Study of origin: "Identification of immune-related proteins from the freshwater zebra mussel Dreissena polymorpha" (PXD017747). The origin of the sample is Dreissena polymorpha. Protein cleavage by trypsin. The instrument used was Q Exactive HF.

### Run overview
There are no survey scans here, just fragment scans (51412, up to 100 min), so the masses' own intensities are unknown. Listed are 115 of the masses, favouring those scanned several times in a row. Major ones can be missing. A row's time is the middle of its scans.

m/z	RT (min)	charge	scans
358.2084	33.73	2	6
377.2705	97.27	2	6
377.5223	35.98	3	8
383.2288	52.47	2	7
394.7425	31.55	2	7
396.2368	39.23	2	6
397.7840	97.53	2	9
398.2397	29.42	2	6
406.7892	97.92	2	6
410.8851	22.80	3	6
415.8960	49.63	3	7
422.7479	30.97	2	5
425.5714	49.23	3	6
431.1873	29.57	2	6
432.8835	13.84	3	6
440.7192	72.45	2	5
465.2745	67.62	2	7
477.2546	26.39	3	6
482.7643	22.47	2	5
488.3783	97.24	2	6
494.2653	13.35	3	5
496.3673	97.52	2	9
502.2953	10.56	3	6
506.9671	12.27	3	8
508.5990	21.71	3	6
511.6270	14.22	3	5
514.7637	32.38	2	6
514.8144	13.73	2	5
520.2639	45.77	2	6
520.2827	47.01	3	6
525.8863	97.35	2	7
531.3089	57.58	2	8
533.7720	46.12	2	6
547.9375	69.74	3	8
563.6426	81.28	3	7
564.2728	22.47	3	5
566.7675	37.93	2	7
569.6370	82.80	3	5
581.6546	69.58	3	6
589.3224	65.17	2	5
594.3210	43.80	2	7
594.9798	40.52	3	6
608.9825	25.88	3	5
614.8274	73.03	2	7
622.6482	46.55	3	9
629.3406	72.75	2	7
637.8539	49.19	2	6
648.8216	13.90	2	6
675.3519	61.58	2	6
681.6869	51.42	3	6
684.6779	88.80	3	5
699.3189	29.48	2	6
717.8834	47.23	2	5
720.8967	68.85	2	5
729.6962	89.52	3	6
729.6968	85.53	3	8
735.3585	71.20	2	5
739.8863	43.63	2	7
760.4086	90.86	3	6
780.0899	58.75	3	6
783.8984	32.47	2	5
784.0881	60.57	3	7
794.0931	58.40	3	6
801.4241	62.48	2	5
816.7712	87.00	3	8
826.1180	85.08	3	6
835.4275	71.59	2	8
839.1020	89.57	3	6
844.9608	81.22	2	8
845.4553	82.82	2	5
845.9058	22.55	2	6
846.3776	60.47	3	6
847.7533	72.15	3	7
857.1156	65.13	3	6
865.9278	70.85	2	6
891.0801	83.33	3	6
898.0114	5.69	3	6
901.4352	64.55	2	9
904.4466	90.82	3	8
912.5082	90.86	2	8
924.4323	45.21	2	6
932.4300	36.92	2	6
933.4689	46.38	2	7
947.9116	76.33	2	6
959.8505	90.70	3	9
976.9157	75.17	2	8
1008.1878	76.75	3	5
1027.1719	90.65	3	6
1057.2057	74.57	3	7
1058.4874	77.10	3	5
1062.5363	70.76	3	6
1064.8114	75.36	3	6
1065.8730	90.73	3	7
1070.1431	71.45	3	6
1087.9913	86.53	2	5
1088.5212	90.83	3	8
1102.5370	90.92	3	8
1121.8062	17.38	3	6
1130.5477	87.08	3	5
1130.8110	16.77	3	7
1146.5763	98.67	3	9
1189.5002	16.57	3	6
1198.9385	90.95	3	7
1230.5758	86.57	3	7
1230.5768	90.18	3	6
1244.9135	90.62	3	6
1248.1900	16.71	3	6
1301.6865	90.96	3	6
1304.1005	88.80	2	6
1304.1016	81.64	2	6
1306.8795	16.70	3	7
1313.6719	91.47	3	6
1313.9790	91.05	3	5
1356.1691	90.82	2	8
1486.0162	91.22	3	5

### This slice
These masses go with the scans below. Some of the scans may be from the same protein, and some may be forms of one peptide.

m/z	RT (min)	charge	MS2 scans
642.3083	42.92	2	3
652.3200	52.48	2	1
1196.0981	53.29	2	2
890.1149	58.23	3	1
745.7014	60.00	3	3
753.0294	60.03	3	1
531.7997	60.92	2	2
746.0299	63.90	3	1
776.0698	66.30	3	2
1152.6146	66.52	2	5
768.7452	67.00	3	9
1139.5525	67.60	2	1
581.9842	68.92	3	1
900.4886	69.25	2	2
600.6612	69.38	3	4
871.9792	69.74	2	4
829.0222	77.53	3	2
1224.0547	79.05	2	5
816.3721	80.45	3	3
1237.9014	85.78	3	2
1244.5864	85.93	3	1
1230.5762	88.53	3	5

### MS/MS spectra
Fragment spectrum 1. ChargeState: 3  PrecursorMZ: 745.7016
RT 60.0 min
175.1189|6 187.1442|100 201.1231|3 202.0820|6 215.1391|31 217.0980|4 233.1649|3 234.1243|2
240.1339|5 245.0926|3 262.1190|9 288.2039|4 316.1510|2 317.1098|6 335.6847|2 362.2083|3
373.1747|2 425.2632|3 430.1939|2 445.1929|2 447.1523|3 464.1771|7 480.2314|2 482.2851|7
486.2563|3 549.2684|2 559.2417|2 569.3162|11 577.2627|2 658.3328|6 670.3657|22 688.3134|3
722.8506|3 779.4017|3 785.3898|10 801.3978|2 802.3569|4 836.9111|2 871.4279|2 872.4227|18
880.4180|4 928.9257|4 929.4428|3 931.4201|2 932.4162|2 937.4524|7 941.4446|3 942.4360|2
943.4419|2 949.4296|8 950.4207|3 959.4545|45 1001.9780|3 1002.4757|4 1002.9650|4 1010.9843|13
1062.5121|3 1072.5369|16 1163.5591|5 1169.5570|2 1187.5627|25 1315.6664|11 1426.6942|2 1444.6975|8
Candidates, best first:
  TLFNSDIEKDISSDTSGHLR, 99%
Source protein: Annexin (DPMN_098065, A0A9D4R6A9)
Annotated peaks: 175.1189 y1, 288.2039 y2, 425.2632 y3, 482.2851 y4, 569.3162 y5, 670.3657 y6, 335.6847 y6^2, 785.3898 y7, 872.4227 y8, 959.4545 y9, 480.2314 y9^2, 1072.5369 y10, 1187.5627 y11, 1315.6664 y12, 658.3328 y12^2, 1444.6975 y13, 722.8506 y13^2, 779.4017 y14^2, 836.9111 y15^2, 880.4180 y16^2, 937.4524 y17^2, 1010.9843 y18^2, 215.1391 b2, 362.2083 b3, 1163.5591 b10, 941.4446 y9-H2O, 942.4360 y9-NH3, 1169.5570 y11-H2O, 1426.6942 y13-H2O, 871.4279 y16-H2O^2, 928.9257 y17-NH3^2, 1001.9780 y18-H2O^2, 1002.4757 y18-NH3^2, 187.1442 a2, 201.1231 int IS, 202.0820 int NS, 234.1243 int FN-CO, 262.1190 int FN, 316.1510 int SDI, 317.1098 int NSD, 373.1747 int EKD, 430.1939 int NSDI, 445.1929 int SDIE, 464.1771 int FNSD, 486.2563 int DIEK, 943.4419 y9-NH3+i

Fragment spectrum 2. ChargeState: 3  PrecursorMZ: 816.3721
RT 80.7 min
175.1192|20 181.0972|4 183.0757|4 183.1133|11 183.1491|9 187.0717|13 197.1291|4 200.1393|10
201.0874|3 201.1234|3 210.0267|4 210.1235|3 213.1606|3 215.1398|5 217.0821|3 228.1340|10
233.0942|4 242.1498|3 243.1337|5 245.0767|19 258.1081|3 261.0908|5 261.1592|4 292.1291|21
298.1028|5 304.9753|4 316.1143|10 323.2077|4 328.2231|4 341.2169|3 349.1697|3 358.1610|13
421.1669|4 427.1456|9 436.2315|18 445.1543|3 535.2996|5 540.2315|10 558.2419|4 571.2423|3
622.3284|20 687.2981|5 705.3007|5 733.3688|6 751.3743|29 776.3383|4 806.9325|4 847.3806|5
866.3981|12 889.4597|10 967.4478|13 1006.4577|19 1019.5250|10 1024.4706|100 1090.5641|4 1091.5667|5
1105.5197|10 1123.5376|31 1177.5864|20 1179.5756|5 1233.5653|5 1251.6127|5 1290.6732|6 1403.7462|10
Candidates, best first:
  EADELFAAGEYQVGTDESVFNR, 99%
Source protein: Annexin (DPMN_098065, A0A9D4R6A9)
Annotated peaks: 175.1192 y1, 436.2315 y3, 535.2996 y4, 622.3284 y5, 751.3743 y6, 866.3981 y7, 967.4478 y8, 1024.4706 y9, 1123.5376 y10, 201.0874 b2, 316.1143 b3, 445.1543 b4, 558.2419 b5, 847.3806 b8, 733.3688 y6-H2O, 1006.4577 y9-H2O, 1105.5197 y10-H2O, 183.0757 b2-H2O, 298.1028 b3-H2O, 427.1456 b4-H2O, 540.2315 b5-H2O, 687.2981 b6-H2O, 187.0717 int AD, 200.1393 int QV-CO, 215.1398 int EL-CO, 217.0821 int TD, 228.1340 int QV, 243.1337 int EL, 245.0767 int DE, 258.1081 int AGE, 261.1592 int LF, 292.1291 int YQ, 358.1610 int DEL

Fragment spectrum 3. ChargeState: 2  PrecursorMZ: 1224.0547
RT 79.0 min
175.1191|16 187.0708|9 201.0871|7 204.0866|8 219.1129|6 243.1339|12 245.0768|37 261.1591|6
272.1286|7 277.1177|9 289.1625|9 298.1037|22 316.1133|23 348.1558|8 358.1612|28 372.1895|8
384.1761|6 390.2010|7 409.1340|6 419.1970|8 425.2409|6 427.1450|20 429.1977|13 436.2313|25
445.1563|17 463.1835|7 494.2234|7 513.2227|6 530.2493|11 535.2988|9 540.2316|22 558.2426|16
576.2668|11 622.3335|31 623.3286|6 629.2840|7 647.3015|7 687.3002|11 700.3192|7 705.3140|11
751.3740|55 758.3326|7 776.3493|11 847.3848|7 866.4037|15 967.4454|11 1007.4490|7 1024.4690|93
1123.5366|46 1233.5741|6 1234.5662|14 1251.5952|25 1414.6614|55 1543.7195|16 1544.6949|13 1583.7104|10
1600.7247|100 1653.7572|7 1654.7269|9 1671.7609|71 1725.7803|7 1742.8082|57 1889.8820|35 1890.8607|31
Same neutral mass as scan 2, at another charge, but 2 min earlier. Shared peaks include scan 2's y3, y4, y5, y6, y7, y8, y9 and y10.
Candidates, best first:
  EADELFAAGEYQVGTDESVFNR, 99%
Source protein: Annexin (DPMN_098065, A0A9D4R6A9)
Annotated peaks: 175.1191 y1, 289.1625 y2, 436.2313 y3, 535.2988 y4, 622.3335 y5, 751.3740 y6, 866.4037 y7, 967.4454 y8, 1024.4690 y9, 1123.5366 y10, 1251.5952 y11, 1414.6614 y12, 1543.7195 y13, 1600.7247 y14, 1671.7609 y15, 1742.8082 y16, 1889.8820 y17, 201.0871 b2, 316.1133 b3, 445.1563 b4, 558.2426 b5, 705.3140 b6, 776.3493 b7, 847.3848 b8, 1007.4490 y9-NH3, 1233.5741 y11-H2O, 1234.5662 y11-NH3, 1583.7104 y14-NH3, 1653.7572 y15-H2O, 1654.7269 y15-NH3, 1725.7803 y16-NH3, 298.1037 b3-H2O, 427.1450 b4-H2O, 540.2316 b5-H2O, 687.3002 b6-H2O, 758.3326 b7-H2O, 530.2493 a5, 187.0708 int AD, 219.1129 int FA, 243.1339 int EL, 245.0768 int DE, 261.1591 int LF, 358.1612 int DEL, 372.1895 int ELF-H2O, 390.2010 int ELF, 429.1977 int ADEL

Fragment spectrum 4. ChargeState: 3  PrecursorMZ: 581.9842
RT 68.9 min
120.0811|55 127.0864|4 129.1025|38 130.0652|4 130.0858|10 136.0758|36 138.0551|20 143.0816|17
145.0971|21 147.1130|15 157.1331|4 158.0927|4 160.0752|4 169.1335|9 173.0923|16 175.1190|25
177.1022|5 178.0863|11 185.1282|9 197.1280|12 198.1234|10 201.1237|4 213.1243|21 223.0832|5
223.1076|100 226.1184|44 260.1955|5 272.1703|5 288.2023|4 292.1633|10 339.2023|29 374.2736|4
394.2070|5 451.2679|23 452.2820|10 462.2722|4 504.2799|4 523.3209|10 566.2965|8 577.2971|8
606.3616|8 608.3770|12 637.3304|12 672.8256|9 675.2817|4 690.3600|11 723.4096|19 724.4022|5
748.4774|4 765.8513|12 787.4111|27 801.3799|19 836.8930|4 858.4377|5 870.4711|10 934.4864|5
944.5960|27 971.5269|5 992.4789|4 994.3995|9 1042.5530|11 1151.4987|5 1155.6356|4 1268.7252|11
Candidates, best first:
  SYPQLLATFN[Deamidated]AYKVK, 98%
Source protein: Annexin (DPMN_098065, A0A9D4R6A9)
Annotated peaks: 147.1130 y1, 374.2736 y3, 608.3770 y5, 723.4096 y6, 870.4711 y7, 971.5269 y8, 1042.5530 y9, 1155.6356 y10, 1268.7252 y11, 129.1025 y1-H2O, 130.0858 y1-NH3, 223.1076 a2, 339.2023 int PQL, 462.2722 int AYKV, 523.3209 int PQLLA, 120.0811 imm. F, 136.0758 imm. Y

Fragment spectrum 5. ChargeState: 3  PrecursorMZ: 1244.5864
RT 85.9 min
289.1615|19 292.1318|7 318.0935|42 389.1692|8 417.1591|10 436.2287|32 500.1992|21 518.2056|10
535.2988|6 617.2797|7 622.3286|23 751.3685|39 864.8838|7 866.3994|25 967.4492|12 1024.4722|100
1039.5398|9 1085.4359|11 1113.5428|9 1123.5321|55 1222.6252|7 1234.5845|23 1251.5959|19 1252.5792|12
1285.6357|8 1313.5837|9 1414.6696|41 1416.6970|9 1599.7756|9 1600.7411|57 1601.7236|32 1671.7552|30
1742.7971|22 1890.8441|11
Relative to scan 3, this peptide measures about 1284.64 Da heavier. The peaks in common include that scan's y6, y7, y8, y9, y10, y11, y15 and y16. Moved by the same mass: that scan's b3 to 1600.7411 (b16 here).
Candidates, best first:
  SDDVTVDAGLAAK[Acetyl]EADELFAAGEYQVGTDESVFNR, 90%
Source protein: Annexin (DPMN_098065, A0A9D4R6A9)
Annotated peaks: 289.1615 y2, 436.2287 y3, 535.2988 y4, 622.3286 y5, 751.3685 y6, 866.3994 y7, 967.4492 y8, 1024.4722 y9, 1123.5321 y10, 1251.5959 y11, 1671.7552 y15, 1742.7971 y16, 318.0935 b3, 417.1591 b4, 518.2056 b5, 617.2797 b6, 1285.6357 b13, 1414.6696 b14, 1600.7411 b16, 1234.5845 y11-NH3, 500.1992 b5-H2O, 389.1692 a4, 292.1318 int YQ

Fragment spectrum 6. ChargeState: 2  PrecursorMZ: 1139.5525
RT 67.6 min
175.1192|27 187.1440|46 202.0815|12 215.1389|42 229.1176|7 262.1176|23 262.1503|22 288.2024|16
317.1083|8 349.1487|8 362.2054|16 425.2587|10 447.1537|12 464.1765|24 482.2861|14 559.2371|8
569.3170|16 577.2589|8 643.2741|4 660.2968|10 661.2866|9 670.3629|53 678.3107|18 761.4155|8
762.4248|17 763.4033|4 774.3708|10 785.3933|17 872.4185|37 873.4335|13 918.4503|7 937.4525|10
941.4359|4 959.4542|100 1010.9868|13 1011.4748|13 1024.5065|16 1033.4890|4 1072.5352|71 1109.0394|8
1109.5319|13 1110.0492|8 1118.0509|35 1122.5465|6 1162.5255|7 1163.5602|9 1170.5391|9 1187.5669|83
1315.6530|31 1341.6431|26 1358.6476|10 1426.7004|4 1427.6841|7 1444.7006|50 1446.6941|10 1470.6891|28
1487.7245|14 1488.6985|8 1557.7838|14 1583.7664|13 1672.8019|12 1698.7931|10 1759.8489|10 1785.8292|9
Candidates, best first: no confident match

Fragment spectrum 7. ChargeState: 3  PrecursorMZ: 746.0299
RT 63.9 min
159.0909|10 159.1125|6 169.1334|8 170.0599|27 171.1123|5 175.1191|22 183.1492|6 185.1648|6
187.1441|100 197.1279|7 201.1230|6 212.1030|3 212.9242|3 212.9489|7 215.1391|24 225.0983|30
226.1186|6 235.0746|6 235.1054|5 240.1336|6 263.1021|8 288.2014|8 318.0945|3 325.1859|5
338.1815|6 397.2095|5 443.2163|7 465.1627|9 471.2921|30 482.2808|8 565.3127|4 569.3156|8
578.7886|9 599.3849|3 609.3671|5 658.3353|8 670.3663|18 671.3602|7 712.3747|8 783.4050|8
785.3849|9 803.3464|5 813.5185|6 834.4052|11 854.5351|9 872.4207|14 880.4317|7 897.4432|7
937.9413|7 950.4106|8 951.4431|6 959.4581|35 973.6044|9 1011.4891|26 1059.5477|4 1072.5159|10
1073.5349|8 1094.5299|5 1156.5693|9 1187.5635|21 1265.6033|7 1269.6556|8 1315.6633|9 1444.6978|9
Against scan 1, this peptide measures about 0.98 Da heavier. Shared peaks include that scan's y7, y8, y9, y11, y12, y12^2, y13 and y16^2. Moved by the same mass, divided by the ion's charge: that scan's y17^2 to 937.9413, y18^2 to 1011.4891.
Candidates, best first:
  TLFN[Deamidated]SDIEKDISSDTSGHLR, 98%
Source protein: Annexin (DPMN_098065, A0A9D4R6A9)
Annotated peaks: 175.1191 y1, 288.2014 y2, 482.2808 y4, 569.3156 y5, 670.3663 y6, 785.3849 y7, 872.4207 y8, 959.4581 y9, 1187.5635 y11, 1315.6633 y12, 658.3353 y12^2, 1444.6978 y13, 880.4317 y16^2, 937.9413 y17^2, 1011.4891 y18^2, 215.1391 b2, 197.1279 b2-H2O, 187.1441 a2, 201.1230 int IS, 235.1054 int FN[Deamidated]-CO, 263.1021 int FN[Deamidated], 318.0945 int N[Deamidated]SD, 465.1627 int FN[Deamidated]SD

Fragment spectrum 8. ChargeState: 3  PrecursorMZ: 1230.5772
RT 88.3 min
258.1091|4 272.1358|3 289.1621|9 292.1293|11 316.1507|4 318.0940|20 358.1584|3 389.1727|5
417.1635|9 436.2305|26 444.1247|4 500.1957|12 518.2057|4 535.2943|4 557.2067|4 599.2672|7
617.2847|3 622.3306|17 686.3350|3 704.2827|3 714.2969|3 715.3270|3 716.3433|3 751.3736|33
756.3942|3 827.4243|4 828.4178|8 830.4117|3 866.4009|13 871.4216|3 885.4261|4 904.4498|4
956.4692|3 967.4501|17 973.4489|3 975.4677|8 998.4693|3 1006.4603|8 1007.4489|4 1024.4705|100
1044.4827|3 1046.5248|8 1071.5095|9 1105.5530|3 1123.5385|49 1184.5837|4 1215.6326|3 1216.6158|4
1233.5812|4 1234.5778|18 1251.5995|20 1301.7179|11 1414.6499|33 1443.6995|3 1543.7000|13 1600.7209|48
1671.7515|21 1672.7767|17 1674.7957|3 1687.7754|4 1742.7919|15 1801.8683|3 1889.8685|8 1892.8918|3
Against scan 5, this peptide measures about 42.03 Da lighter. Shared peaks include that scan's y6, y7, y8, y9, y10, y11, y15 and y16.
Candidates, best first:
  SDDVTVDAGLAAKEADELFAAGEYQVGTDESVFNR, 99%
Source protein: Annexin (DPMN_098065, A0A9D4R6A9)
Annotated peaks: 289.1621 y2, 436.2305 y3, 535.2943 y4, 622.3306 y5, 751.3736 y6, 866.4009 y7, 967.4501 y8, 1024.4705 y9, 1123.5385 y10, 1251.5995 y11, 1414.6499 y12, 1543.7000 y13, 1600.7209 y14, 1671.7515 y15, 1742.7919 y16, 1889.8685 y17, 318.0940 b3, 417.1635 b4, 518.2057 b5, 617.2847 b6, 973.4489 b10, 1044.4827 b11, 1443.6995 b15, 1687.7754 b17, 272.1358 y2-NH3, 1006.4603 y9-H2O, 1007.4489 y9-NH3, 1233.5812 y11-H2O, 1234.5778 y11-NH3, 500.1957 b5-H2O, 599.2672 b6-H2O, 714.2969 b7-H2O, 258.1091 int AGE, 292.1293 int YQ, 316.1507 int DVT, 358.1584 int DEL

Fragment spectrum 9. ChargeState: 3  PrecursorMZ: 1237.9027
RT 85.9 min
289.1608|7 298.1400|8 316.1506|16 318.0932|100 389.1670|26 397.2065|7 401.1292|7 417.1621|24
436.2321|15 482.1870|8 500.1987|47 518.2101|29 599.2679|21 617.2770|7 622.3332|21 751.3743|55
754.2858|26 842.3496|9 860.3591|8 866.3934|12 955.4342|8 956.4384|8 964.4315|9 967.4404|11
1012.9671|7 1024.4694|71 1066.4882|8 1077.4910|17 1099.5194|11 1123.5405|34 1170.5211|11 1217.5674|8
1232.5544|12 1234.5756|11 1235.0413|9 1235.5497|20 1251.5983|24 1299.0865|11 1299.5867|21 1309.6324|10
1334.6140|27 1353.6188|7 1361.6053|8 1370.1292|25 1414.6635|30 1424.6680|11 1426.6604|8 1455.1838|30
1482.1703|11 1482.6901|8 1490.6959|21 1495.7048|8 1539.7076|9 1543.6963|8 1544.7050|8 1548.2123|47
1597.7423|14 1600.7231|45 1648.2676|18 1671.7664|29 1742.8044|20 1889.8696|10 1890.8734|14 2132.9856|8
Against scan 8, the neutral mass is about 21.98 Da heavier. Recurring here: scan 8's y10, y11, y12, y13, y14, y15, y16 and y17.
Candidates, best first:
  SDDVTVDAGLAAKEADELFAAGEYQVGTDESVFNR + a sodium ion in place of a proton (+21.982 Da) (site open), 90%
Source protein: Annexin (DPMN_098065, A0A9D4R6A9)
Annotated peaks: 289.1608 y2, 436.2321 y3, 622.3332 y5, 751.3743 y6, 866.3934 y7, 967.4404 y8, 1024.4694 y9, 1123.5405 y10, 1251.5983 y11, 1414.6635 y12, 1543.6963 y13, 1600.7231 y14, 1671.7664 y15, 1742.8044 y16, 1889.8696 y17, 1066.4882 y19^2, 1170.5211 y21^2, 1235.0413 y22^2, 1299.0865 y23^2, 1334.6140 y24^2, 1370.1292 y25^2, 1426.6604 y26^2, 1455.1838 y27^2, 1490.6959 y28^2, 1548.2123 y29^2, 1597.7423 y30^2, 1648.2676 y31^2, 318.0932 b3, 417.1621 b4, 518.2101 b5, 617.2770 b6, 860.3591 b9, 1234.5756 y11-NH3, 1361.6053 y25-NH3^2, 1482.1703 y28-NH3^2, 1539.7076 y29-NH3^2, 500.1987 b5-H2O, 599.2679 b6-H2O, 842.3496 b9-H2O, 955.4342 b10-H2O, 389.1670 a4, 298.1400 int DVT-H2O, 316.1506 int DVT, 956.4384 b10-H2O+i, 1235.5497 y22^2+i, 1299.5867 y23^2+i, 1544.7050 y13+i, 1890.8734 y17+i

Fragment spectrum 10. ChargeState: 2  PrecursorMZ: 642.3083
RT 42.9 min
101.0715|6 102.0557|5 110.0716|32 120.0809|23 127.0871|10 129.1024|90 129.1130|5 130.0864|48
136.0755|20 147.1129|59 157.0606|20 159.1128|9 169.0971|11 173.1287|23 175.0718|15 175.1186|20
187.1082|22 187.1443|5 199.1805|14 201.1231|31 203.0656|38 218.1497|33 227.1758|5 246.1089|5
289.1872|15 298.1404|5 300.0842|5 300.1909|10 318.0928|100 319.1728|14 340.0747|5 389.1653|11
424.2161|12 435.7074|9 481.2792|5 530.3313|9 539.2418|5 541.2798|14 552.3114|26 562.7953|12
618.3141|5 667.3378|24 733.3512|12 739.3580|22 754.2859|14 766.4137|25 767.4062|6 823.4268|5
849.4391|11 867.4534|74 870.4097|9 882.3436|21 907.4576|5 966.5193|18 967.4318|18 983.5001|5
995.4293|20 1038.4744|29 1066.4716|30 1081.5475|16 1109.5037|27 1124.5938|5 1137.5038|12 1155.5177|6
Candidates, best first:
  SDDVTVDAGLAAK and a sodium ion in place of a proton (+21.982 Da), position not fixed by the fragments, 90%
Source protein: Annexin (DPMN_098065, A0A9D4R6A9)
Annotated peaks: 147.1129 y1, 218.1497 y2, 289.1872 y3, 530.3313 y6, 667.3378 y7, 766.4137 y8, 867.4534 y9, 966.5193 y10, 1081.5475 y11, 541.2798 y11^2, 203.0656 b2, 318.0928 b3, 754.2859 b7, 882.3436 b9, 995.4293 b10, 1066.4716 b11, 1137.5038 b12, 129.1024 y1-H2O, 130.0864 y1-NH3, 201.1231 y2-NH3, 849.4391 y9-H2O, 300.0842 b3-H2O, 175.0718 a2, 967.4318 a10, 1038.4744 a11, 1109.5037 a12, 300.1909 int VTV

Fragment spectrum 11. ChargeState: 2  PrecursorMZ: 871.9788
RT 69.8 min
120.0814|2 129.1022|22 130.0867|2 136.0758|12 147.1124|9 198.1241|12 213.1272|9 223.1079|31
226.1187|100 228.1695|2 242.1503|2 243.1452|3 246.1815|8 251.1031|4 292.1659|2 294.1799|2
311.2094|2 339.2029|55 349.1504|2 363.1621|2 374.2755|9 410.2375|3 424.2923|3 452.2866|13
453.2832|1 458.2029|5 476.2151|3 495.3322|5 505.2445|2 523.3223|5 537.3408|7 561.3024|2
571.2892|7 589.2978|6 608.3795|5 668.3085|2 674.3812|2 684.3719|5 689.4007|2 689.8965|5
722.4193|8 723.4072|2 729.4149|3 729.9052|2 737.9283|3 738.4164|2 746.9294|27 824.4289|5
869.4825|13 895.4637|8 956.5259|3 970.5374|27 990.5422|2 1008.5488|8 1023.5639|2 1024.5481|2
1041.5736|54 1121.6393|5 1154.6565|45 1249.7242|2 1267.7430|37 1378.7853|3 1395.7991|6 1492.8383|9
Against scan 4, this peptide measures about 0.99 Da lighter. Recurring here: that scan's y1, y3 and y5. Shifted by that mass: scan 4's y6 to 722.4193, y7 to 869.4825, y8 to 970.5374, y9 to 1041.5736, y10 to 1154.6565.
Candidates, best first:
  SYPQLLATFNAYKVK, 99%
Source protein: Annexin (DPMN_098065, A0A9D4R6A9)
Annotated peaks: 147.1124 y1, 246.1815 y2, 374.2755 y3, 537.3408 y4, 608.3795 y5, 722.4193 y6, 869.4825 y7, 970.5374 y8, 1041.5736 y9, 1154.6565 y10, 1267.7430 y11, 1395.7991 y12, 1492.8383 y13, 746.9294 y13^2, 251.1031 b2, 476.2151 b4, 589.2978 b5, 129.1022 y1-H2O, 130.0867 y1-NH3, 228.1695 y2-H2O, 1023.5639 y9-H2O, 1024.5481 y9-NH3, 1249.7242 y11-H2O, 1378.7853 y12-NH3, 689.4007 y12-H2O^2, 689.8965 y12-NH3^2, 737.9283 y13-H2O^2, 738.4164 y13-NH3^2, 458.2029 b4-H2O, 571.2892 b5-H2O, 684.3719 b6-H2O, 223.1079 a2, 561.3024 a5, 198.1241 int PQ-CO, 226.1187 int PQ, 242.1503 int QL, 292.1659 int YK, 339.2029 int PQL, 349.1504 int NAY, 452.2866 int PQLL, 523.3223 int PQLLA, 120.0814 imm. F, 136.0758 imm. Y

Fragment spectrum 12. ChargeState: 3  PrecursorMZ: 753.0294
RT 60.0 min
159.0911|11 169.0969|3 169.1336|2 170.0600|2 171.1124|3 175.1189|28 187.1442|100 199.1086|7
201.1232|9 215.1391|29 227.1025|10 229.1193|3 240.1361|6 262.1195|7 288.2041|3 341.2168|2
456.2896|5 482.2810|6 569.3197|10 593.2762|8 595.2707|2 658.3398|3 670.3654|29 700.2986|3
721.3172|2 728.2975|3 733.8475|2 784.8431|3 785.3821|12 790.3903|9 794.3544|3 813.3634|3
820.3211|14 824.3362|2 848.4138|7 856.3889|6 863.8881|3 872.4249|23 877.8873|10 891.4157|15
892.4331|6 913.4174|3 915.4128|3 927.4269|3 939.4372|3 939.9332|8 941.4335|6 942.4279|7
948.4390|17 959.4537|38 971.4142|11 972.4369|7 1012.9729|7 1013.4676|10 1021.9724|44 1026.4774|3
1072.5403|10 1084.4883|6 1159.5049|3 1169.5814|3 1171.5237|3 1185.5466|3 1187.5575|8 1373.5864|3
Relative to scan 1, the neutral mass is about 21.98 Da heavier. The peaks in common include that scan's y5, y6, y7, y8, y9, y10, y11 and y12^2. Moved by the same mass, divided by the ion's charge: that scan's b10 to 1185.5466, y13^2 to 733.8475, y14^2 to 790.3903, y16^2 to 891.4157, y17^2 to 948.4390.
Candidates, best first:
  TLFNSDIEKDISSDTSGHLR plus a sodium ion in place of a proton (+21.982 Da), site not determined, 90%
Source protein: Annexin (DPMN_098065, A0A9D4R6A9)
Annotated peaks: 175.1189 y1, 288.2041 y2, 482.2810 y4, 569.3197 y5, 670.3654 y6, 785.3821 y7, 872.4249 y8, 959.4537 y9, 1072.5403 y10, 1187.5575 y11, 658.3398 y12^2, 733.8475 y13^2, 790.3903 y14^2, 891.4157 y16^2, 948.4390 y17^2, 1021.9724 y18^2, 215.1391 b2, 942.4279 b8, 1185.5466 b10, 593.2762 b10^2, 794.3544 b14^2, 941.4335 y9-H2O, 939.4372 y17-H2O^2, 939.9332 y17-NH3^2, 1012.9729 y18-H2O^2, 1013.4676 y18-NH3^2, 187.1442 a2, 201.1232 int IS, 229.1193 int DI, 262.1195 int FN

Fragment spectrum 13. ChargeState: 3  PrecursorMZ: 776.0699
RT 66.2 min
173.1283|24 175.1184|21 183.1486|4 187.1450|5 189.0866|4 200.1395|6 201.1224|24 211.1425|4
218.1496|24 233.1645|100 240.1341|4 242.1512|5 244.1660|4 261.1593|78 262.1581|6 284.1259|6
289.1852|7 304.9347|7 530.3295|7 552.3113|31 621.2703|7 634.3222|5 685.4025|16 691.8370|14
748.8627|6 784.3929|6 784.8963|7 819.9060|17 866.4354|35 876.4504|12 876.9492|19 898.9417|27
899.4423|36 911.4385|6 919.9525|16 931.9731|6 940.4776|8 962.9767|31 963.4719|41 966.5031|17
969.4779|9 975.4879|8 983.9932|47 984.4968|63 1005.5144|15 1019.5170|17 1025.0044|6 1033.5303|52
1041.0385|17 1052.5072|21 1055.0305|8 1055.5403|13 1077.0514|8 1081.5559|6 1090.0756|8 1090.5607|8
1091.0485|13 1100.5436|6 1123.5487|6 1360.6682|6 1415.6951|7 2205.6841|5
Compared with scan 10, the neutral mass is about 1042.59 Da heavier. The peaks in common include scan 10's y2, y3, y6 and y11.
Candidates, best first:
  FLVSQLAAGRSDDVTVDAGLAAK with a sodium ion in place of a proton (+21.982 Da); the site is not settled, 90%
Source protein: Annexin (DPMN_098065, A0A9D4R6A9)
Annotated peaks: 218.1496 y2, 289.1852 y3, 530.3295 y6, 1081.5559 y11, 748.8627 y15^2, 784.3929 y16^2, 819.9060 y17^2, 876.4504 y18^2, 940.4776 y19^2, 983.9932 y20^2, 1033.5303 y21^2, 1090.0756 y22^2, 261.1593 b2, 691.8370 b13^2, 898.9417 b17^2, 962.9767 b19^2, 1019.5170 b20^2, 1055.0305 b21^2, 1090.5607 b22^2, 200.1395 y2-H2O, 201.1224 y2-NH3, 931.9731 y19-NH3^2, 975.4879 y20-NH3^2, 1025.0044 y21-NH3^2, 233.1645 a2, 242.1512 int QL, 784.8963 y16^2+i, 876.9492 y18^2+i, 899.4423 b17^2+i, 963.4719 b19^2+i, 984.4968 y20^2+i, 1055.5403 b21^2+i

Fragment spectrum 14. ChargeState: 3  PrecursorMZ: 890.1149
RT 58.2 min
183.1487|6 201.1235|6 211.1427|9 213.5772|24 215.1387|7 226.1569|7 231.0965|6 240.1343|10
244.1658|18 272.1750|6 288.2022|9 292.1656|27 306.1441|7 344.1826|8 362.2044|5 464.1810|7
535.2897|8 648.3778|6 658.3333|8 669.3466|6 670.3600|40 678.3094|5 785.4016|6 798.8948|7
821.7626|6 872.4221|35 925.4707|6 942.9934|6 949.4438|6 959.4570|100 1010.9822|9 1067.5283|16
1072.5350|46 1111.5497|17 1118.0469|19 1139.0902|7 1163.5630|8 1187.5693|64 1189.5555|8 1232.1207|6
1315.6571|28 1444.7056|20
Compared with scan 1, this peptide measures about 433.24 Da heavier. Recurring here: scan 1's y8, y9, y10, y11, y12, y12^2, y13 and y18^2. Moved by the same mass: scan 1's b2 to 648.3778 (b6 here).
Candidates, best first:
  AAYKTLFNSDIEKDISSDTSGHLR, 99%
Source protein: Annexin (DPMN_098065, A0A9D4R6A9)
Annotated peaks: 288.2022 y2, 670.3600 y6, 785.4016 y7, 872.4221 y8, 959.4570 y9, 1072.5350 y10, 1187.5693 y11, 1315.6571 y12, 658.3333 y12^2, 1444.7056 y13, 1010.9822 y18^2, 1067.5283 y19^2, 1118.0469 y20^2, 306.1441 b3, 535.2897 b5, 648.3778 b6, 1111.5497 b10, 798.8948 b14^2, 201.1235 int IS, 215.1387 int TL, 292.1656 int YK, 362.2044 int TLF, 464.1810 int FNSD

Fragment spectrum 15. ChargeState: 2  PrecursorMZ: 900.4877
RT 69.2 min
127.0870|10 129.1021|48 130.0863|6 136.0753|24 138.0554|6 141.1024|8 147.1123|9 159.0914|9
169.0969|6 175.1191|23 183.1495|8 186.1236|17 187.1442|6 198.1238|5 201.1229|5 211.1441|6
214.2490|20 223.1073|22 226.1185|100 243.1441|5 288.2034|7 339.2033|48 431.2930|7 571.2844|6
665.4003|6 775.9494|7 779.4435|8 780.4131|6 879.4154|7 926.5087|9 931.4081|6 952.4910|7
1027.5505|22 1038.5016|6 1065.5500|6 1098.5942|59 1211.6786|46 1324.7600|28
Compared with scan 11, this peptide measures about 57.02 Da heavier. The peaks in common include scan 11's y1. Moved by the same mass: scan 11's y3 to 431.2930, y5 to 665.4003, y6 to 779.4435, y7 to 926.5087, y8 to 1027.5505.
Candidates, best first:
  SYPQLLATFNAYK[Carbamidomethyl]VK, 70%
Source protein: Annexin (DPMN_098065, A0A9D4R6A9), if the peptide is right
Annotated peaks: 147.1123 y1, 431.2930 y3, 665.4003 y5, 779.4435 y6, 926.5087 y7, 1027.5505 y8, 1098.5942 y9, 1211.6786 y10, 1324.7600 y11, 129.1021 y1-H2O, 130.0863 y1-NH3, 571.2844 b5-H2O, 223.1073 a2, 339.2033 int PQL, 136.0753 imm. Y

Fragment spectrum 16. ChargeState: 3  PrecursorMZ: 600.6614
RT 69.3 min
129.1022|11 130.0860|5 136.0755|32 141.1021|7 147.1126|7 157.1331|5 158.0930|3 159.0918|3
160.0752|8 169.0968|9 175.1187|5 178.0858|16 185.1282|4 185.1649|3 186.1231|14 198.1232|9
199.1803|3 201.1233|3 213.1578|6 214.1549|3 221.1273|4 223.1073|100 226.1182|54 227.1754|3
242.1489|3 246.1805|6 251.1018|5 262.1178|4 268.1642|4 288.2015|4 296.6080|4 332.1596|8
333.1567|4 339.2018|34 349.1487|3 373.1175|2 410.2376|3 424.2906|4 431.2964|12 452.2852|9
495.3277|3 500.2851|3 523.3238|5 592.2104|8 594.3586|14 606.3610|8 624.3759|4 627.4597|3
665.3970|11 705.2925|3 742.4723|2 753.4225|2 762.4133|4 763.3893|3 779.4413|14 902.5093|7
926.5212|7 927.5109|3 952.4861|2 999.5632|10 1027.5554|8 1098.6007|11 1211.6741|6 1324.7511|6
Against scan 11, this peptide measures about 57.02 Da heavier. Shared peaks include scan 11's b2, y1 and y2. Moved by the same mass: that scan's y3 to 431.2964, y4 to 594.3586, y5 to 665.3970, y6 to 779.4413, y8 to 1027.5554.
Candidates, best first:
  SYPQLLATFNAYK[Carbamidomethyl]VK, 90%
Source protein: Annexin (DPMN_098065, A0A9D4R6A9)
Annotated peaks: 147.1126 y1, 246.1805 y2, 431.2964 y3, 594.3586 y4, 665.3970 y5, 779.4413 y6, 1027.5554 y8, 1098.6007 y9, 1211.6741 y10, 1324.7511 y11, 251.1018 b2, 129.1022 y1-H2O, 130.0860 y1-NH3, 762.4133 y6-NH3, 223.1073 a2, 157.1331 int LA-CO, 185.1282 int LA, 198.1232 int PQ-CO, 199.1803 int LL-CO, 214.1549 int QL-CO, 226.1182 int PQ, 227.1754 int LL, 242.1489 int QL, 262.1178 int FN, 333.1567 int FNA, 339.2018 int PQL, 349.1487 int NAY, 452.2852 int PQLL, 523.3238 int PQLLA, 136.0755 imm. Y

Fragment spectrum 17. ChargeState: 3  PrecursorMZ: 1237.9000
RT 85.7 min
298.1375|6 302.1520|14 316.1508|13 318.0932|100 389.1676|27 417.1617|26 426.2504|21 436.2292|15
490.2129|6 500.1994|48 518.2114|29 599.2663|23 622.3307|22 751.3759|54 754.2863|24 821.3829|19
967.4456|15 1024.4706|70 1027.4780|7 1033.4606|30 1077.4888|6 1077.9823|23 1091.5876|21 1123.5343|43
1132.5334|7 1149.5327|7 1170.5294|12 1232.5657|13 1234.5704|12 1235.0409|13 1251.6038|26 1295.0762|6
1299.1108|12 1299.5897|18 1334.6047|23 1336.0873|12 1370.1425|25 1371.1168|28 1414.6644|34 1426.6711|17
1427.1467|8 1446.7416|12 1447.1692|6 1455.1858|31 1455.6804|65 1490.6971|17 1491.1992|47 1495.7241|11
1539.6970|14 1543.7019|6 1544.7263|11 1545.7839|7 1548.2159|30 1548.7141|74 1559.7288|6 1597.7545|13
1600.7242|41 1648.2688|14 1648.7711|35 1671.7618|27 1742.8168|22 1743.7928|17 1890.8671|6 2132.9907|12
The same precursor as scan 9 and at about the same time. A modification may sit on another residue here, which would move the fragments between the two sites. Shared peaks include that scan's y24^2, y25^2, y26^2, y27^2, y28^2, y29^2, y30^2 and y31^2.
Candidates, best first:
  SDDVTVDAGLAAKEADELFAAGEYQVGTDESVFNR + a sodium ion in place of a proton (+21.982 Da) (site open), 90%
Source protein: Annexin (DPMN_098065, A0A9D4R6A9)
Annotated peaks: 436.2292 y3, 622.3307 y5, 751.3759 y6, 967.4456 y8, 1024.4706 y9, 1123.5343 y10, 1251.6038 y11, 1414.6644 y12, 1543.7019 y13, 1600.7242 y14, 1671.7618 y15, 1742.8168 y16, 1077.4888 y19^2, 1170.5294 y21^2, 1235.0409 y22^2, 1299.1108 y23^2, 1334.6047 y24^2, 1370.1425 y25^2, 1426.6711 y26^2, 1455.1858 y27^2, 1490.6971 y28^2, 1548.2159 y29^2, 1597.7545 y30^2, 1648.2688 y31^2, 318.0932 b3, 417.1617 b4, 518.2114 b5, 1149.5327 b23^2, 1295.0762 b25^2, 1234.5704 y11-NH3, 1539.6970 y29-NH3^2, 500.1994 b5-H2O, 599.2663 b6-H2O, 1336.0873 b26-NH3^2, 389.1676 a4, 490.2129 a5, 298.1375 int DVT-H2O, 316.1508 int DVT, 1455.6804 y27^2+i, 1491.1992 y28^2+i, 1548.7141 y29^2+i, 1648.7711 y31^2+i

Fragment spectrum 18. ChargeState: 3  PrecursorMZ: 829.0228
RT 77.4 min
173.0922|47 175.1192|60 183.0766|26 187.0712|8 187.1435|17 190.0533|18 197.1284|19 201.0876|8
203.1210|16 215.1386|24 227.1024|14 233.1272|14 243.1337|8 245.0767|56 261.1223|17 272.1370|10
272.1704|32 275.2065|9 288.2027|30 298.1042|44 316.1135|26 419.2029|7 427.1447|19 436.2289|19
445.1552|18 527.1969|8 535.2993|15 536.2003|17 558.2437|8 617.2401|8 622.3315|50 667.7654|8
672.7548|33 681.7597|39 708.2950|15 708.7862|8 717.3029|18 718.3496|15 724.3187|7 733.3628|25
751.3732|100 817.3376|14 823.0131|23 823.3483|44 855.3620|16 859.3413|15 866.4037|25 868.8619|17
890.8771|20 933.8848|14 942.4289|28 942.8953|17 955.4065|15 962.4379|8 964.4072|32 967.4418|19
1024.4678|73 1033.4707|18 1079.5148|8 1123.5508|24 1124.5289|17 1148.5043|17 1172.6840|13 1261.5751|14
Compared with scan 3, the neutral mass is about 37.95 Da heavier. Recurring here: scan 3's y3, y4, y5, y6, y7, y8, y9 and y10.
Candidates, best first:
  EADELFAAGEYQVGTDESVFNR plus a potassium ion in place of a proton (+37.956 Da), site not determined, 90%
Source protein: Annexin (DPMN_098065, A0A9D4R6A9)
Annotated peaks: 175.1192 y1, 436.2289 y3, 535.2993 y4, 622.3315 y5, 751.3732 y6, 866.4037 y7, 967.4418 y8, 1024.4678 y9, 1123.5508 y10, 855.3620 y15^2, 890.8771 y16^2, 964.4072 y17^2, 201.0876 b2, 316.1135 b3, 445.1552 b4, 558.2437 b5, 272.1370 y2-NH3, 419.2029 y3-NH3, 733.3628 y6-H2O, 955.4065 y17-H2O^2, 183.0766 b2-H2O, 298.1042 b3-H2O, 427.1447 b4-H2O, 173.0922 a2, 823.0131 precursor-H2O^3, 823.3483 precursor-NH3^3, 187.0712 int AD, 215.1386 int EL-CO, 243.1337 int EL, 245.0767 int DE

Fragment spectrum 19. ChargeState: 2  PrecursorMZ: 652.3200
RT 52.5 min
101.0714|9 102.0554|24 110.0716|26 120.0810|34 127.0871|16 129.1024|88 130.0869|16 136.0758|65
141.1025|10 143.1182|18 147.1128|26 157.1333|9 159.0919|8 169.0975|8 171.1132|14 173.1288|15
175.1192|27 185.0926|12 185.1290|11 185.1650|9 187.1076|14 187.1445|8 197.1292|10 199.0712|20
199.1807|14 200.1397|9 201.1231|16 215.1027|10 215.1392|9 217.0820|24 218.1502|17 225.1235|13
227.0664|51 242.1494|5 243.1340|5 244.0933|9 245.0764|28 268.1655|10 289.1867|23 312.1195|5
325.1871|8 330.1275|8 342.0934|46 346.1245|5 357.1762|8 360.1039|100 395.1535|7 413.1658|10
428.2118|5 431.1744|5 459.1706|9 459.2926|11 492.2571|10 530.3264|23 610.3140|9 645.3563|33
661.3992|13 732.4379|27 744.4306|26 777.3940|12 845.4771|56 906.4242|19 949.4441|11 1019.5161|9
Compared with scan 10, this peptide measures about 20.02 Da heavier. Shared peaks include that scan's y1, y2, y3 and y6.
Candidates, best first:
  [Acetyl]-SDDVTVDAGLAAK, 85%
Source protein: Annexin (DPMN_098065, A0A9D4R6A9)
Annotated peaks: 147.1128 y1, 218.1502 y2, 289.1867 y3, 459.2926 y5, 530.3264 y6, 645.3563 y7, 744.4306 y8, 845.4771 y9, 245.0764 b2, 360.1039 b3, 459.1706 b4, 129.1024 y1-H2O, 130.0869 y1-NH3, 200.1397 y2-H2O, 201.1231 y2-NH3, 227.0664 b2-H2O, 342.0934 b3-H2O, 102.0554 a1, 217.0820 a2, 431.1744 a4, 143.1182 int GL-CO, 157.1333 int LA-CO, 171.1132 int GL, 185.1290 int LA, 187.1076 int DV-CO, 215.1027 int DV, 242.1494 int AGL, 244.0933 int DAG, 330.1275 int DDV, 357.1762 int DAGL

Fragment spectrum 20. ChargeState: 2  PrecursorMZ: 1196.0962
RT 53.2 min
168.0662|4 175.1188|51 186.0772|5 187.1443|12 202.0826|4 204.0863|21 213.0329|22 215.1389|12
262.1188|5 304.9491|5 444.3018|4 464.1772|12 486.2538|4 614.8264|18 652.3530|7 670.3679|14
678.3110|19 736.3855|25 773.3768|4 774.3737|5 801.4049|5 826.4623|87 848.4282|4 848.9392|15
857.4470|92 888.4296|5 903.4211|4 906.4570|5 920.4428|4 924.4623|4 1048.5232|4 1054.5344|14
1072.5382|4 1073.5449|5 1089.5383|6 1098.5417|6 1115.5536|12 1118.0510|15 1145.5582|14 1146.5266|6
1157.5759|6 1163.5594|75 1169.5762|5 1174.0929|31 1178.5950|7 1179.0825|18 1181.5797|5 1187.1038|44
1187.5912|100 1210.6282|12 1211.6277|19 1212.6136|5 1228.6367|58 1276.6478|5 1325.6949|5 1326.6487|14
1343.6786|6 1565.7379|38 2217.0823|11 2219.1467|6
Compared with scan 1, the neutral mass is about 156.09 Da heavier. Shared peaks include that scan's b2, b10 and y1. Shifted by that mass: scan 1's y2 to 444.3018 (y3 here), y6 to 826.4623 (y7 here), y9 to 1115.5536 (y10 here), y10 to 1228.6367 (y11 here), y11 to 1343.6786 (y12 here).
Candidates, best first:
  TLFNSDIEKDISSDTSGHLRR, 99%
Source protein: Annexin (DPMN_098065, A0A9D4R6A9)
Annotated peaks: 175.1188 y1, 444.3018 y3, 826.4623 y7, 1115.5536 y10, 1228.6367 y11, 614.8264 y11^2, 1343.6786 y12, 736.3855 y13^2, 857.4470 y15^2, 1145.5582 y20^2, 215.1389 b2, 678.3110 b6, 920.4428 b8, 1048.5232 b9, 1163.5594 b10, 1276.6478 b11, 1565.7379 b14, 2217.0823 b20, 924.4623 y8-NH3, 1098.5417 y10-NH3, 1210.6282 y11-H2O, 1211.6277 y11-NH3, 1326.6487 y12-NH3, 848.9392 y15-NH3^2, 906.4570 y16-NH3^2, 773.3768 b7-H2O, 774.3737 b7-NH3, 903.4211 b8-NH3, 1146.5266 b10-NH3, 187.1443 a2, 1187.1038 precursor-H2O^2, 1187.5912 precursor-NH3^2, 202.0826 int NS, 262.1188 int FN, 464.1772 int FNSD, 486.2538 int DIEK

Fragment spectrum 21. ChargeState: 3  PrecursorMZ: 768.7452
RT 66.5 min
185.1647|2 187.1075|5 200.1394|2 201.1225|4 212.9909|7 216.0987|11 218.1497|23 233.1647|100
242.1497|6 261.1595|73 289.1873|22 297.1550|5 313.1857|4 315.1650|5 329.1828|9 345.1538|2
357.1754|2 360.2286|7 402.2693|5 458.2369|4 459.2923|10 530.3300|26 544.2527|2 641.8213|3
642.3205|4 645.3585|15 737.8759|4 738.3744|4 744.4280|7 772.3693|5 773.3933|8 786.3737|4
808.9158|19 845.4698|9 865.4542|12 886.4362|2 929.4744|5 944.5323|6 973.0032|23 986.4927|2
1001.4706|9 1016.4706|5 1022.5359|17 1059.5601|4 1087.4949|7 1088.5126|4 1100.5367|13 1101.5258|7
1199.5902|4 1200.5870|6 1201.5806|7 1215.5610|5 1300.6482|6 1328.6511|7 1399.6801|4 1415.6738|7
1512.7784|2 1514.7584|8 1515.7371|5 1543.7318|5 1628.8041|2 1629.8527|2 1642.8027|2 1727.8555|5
Relative to scan 13, this peptide measures about 21.97 Da lighter. The peaks in common include that scan's b2, y2, y3 and y6. Shifted by that mass, divided by the ion's charge: that scan's y11 to 1059.5601, y15^2 to 737.8759, y16^2 to 773.3933, y17^2 to 808.9158, y18^2 to 865.4542.
Candidates, best first:
  FLVSQLAAGRSDDVTVDAGLAAK, 99%
Source protein: Annexin (DPMN_098065, A0A9D4R6A9)
Annotated peaks: 218.1497 y2, 289.1873 y3, 402.2693 y4, 459.2923 y5, 530.3300 y6, 645.3585 y7, 744.4280 y8, 845.4698 y9, 944.5323 y10, 1059.5601 y11, 737.8759 y15^2, 773.3933 y16^2, 808.9158 y17^2, 865.4542 y18^2, 929.4744 y19^2, 973.0032 y20^2, 1022.5359 y21^2, 261.1595 b2, 360.2286 b3, 200.1394 y2-H2O, 201.1225 y2-NH3, 233.1647 a2, 187.1075 int VS, 216.0987 int SQ, 242.1497 int QL, 297.1550 int VSQ-H2O, 313.1857 int QLA, 315.1650 int VSQ, 329.1828 int SQL, 357.1754 int DAGL, 738.3744 y15^2+i

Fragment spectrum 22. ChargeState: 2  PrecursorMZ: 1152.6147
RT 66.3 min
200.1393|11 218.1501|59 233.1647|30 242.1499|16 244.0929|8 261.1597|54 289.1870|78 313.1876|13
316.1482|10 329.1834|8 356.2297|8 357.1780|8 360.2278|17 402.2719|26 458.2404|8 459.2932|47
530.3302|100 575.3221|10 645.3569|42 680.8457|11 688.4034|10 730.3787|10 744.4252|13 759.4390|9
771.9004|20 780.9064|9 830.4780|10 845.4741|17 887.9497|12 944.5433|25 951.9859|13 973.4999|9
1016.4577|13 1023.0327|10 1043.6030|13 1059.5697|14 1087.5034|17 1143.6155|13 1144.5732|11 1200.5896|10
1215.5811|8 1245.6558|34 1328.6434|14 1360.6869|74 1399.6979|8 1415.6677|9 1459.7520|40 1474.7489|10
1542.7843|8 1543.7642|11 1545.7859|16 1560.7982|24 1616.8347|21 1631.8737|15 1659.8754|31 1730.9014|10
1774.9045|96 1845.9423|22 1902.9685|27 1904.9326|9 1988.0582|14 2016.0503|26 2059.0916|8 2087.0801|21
The same neutral mass as scan 21, at another charge and at about the same time. The peaks in common include that scan's y4, y5, y6, y7, y8, y9, y10 and y11.
Candidates, best first:
  FLVSQLAAGRSDDVTVDAGLAAK, 99%
Source protein: Annexin (DPMN_098065, A0A9D4R6A9)
Annotated peaks: 218.1501 y2, 289.1870 y3, 402.2719 y4, 459.2932 y5, 530.3302 y6, 645.3569 y7, 744.4252 y8, 845.4741 y9, 944.5433 y10, 1059.5697 y11, 1474.7489 y15, 1545.7859 y16, 1616.8347 y17, 261.1597 b2, 360.2278 b3, 575.3221 b5, 688.4034 b6, 759.4390 b7, 830.4780 b8, 1043.6030 b10, 1245.6558 b12, 1360.6869 b13, 680.8457 b13^2, 1459.7520 b14, 730.3787 b14^2, 1560.7982 b15, 780.9064 b15^2, 1659.8754 b16, 1774.9045 b17, 887.9497 b17^2, 1845.9423 b18, 1902.9685 b19, 951.9859 b19^2, 2016.0503 b20, 2087.0801 b21, 200.1393 y2-H2O, 1542.7843 b15-H2O, 1543.7642 b15-NH3, 771.9004 b15-H2O^2, 233.1647 a2, 1631.8737 a16, 1988.0582 a20, 2059.0916 a21, 1143.6155 precursor-H2O^2, 242.1499 int QL, 244.0929 int DAG, 313.1876 int QLA, 316.1482 int DVT, 329.1834 int SQL, 357.1780 int DAGL

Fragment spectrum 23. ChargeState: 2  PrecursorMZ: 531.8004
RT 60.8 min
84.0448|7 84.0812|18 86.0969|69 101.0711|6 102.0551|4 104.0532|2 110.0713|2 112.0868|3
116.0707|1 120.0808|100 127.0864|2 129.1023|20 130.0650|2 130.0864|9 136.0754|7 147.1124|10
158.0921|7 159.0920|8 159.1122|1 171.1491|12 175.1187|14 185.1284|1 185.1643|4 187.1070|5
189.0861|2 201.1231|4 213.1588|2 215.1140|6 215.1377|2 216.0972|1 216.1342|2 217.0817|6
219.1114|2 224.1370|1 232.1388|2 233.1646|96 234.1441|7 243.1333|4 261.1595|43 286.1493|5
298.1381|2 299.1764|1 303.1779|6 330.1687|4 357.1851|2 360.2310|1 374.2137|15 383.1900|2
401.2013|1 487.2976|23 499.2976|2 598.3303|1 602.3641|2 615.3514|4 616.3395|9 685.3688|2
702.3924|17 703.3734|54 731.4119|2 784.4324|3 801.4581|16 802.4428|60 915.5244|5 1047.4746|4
Candidates, best first:
  FLVSQ[Deamidated]LAAGR, 99%
Source protein: Annexin (DPMN_098065, A0A9D4R6A9)
Annotated peaks: 175.1187 y1, 232.1388 y2, 303.1779 y3, 374.2137 y4, 487.2976 y5, 616.3395 y6, 703.3734 y7, 802.4428 y8, 915.5244 y9, 261.1595 b2, 360.2310 b3, 158.0921 y1-NH3, 215.1140 y2-NH3, 286.1493 y3-NH3, 357.1851 y4-NH3, 784.4324 y8-H2O, 233.1646 a2, 159.1122 int VS-CO, 185.1284 int LA, 185.1643 int LV-CO, 187.1070 int VS, 189.0861 int SQ[Deamidated]-CO, 213.1588 int LV, 215.1377 int Q[Deamidated]L-CO, 217.0817 int SQ[Deamidated], 243.1333 int Q[Deamidated]L, 401.2013 int SQ[Deamidated]LA, 86.0969 imm. L/I, 112.0868 imm. R-NH3, 120.0808 imm. F

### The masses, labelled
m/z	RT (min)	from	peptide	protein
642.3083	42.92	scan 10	SDDVTVDAGLAAK with a sodium ion in place of a proton (+21.982 Da); the site is not settled	Annexin (A0A9D4R6A9)
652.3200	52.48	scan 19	[Acetyl]-SDDVTVDAGLAAK	Annexin (A0A9D4R6A9)
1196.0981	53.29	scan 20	TLFNSDIEKDISSDTSGHLRR	Annexin (A0A9D4R6A9)
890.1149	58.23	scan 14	AAYKTLFNSDIEKDISSDTSGHLR	Annexin (A0A9D4R6A9)
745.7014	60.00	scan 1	TLFNSDIEKDISSDTSGHLR	Annexin (A0A9D4R6A9)
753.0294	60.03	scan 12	TLFNSDIEKDISSDTSGHLR plus a sodium ion in place of a proton (+21.982 Da), site not determined	Annexin (A0A9D4R6A9)
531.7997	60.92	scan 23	FLVSQ[Deamidated]LAAGR	Annexin (A0A9D4R6A9)
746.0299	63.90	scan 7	TLFN[Deamidated]SDIEKDISSDTSGHLR	Annexin (A0A9D4R6A9)
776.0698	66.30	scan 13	FLVSQLAAGRSDDVTVDAGLAAK and a sodium ion in place of a proton (+21.982 Da), position not fixed by the fragments	Annexin (A0A9D4R6A9)
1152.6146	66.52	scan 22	FLVSQLAAGRSDDVTVDAGLAAK	Annexin (A0A9D4R6A9)
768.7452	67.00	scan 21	FLVSQLAAGRSDDVTVDAGLAAK	Annexin (A0A9D4R6A9)
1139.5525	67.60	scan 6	unlabelled	-
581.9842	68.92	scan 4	SYPQLLATFN[Deamidated]AYKVK	Annexin (A0A9D4R6A9)
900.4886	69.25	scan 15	SYPQLLATFNAYK[Carbamidomethyl]VK (uncertain)	Annexin (A0A9D4R6A9), if the peptide is right
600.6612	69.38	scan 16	SYPQLLATFNAYK[Carbamidomethyl]VK	Annexin (A0A9D4R6A9)
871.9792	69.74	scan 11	SYPQLLATFNAYKVK	Annexin (A0A9D4R6A9)
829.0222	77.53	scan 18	EADELFAAGEYQVGTDESVFNR with a potassium ion in place of a proton (+37.956 Da); the site is not settled	Annexin (A0A9D4R6A9)
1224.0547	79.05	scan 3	EADELFAAGEYQVGTDESVFNR	Annexin (A0A9D4R6A9)
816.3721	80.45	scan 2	EADELFAAGEYQVGTDESVFNR	Annexin (A0A9D4R6A9)
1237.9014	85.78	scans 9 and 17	SDDVTVDAGLAAKEADELFAAGEYQVGTDESVFNR, carrying a sodium ion in place of a proton (+21.982 Da) at an undetermined site	Annexin (A0A9D4R6A9)
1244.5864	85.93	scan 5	SDDVTVDAGLAAK[Acetyl]EADELFAAGEYQVGTDESVFNR	Annexin (A0A9D4R6A9)
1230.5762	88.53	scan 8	SDDVTVDAGLAAKEADELFAAGEYQVGTDESVFNR	Annexin (A0A9D4R6A9)

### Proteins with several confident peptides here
- Scans 1, 2, 3, 4, 5, 7, 8, 9, 10, 11, 12, 13, 14, 16, 17, 18, 19, 20, 21, 22 and 23: 9 peptides of Annexin (DPMN_098065, A0A9D4R6A9). These scans cover residues 136-205 and 211-225 of its 328 residues. Scan 15 may belong here too.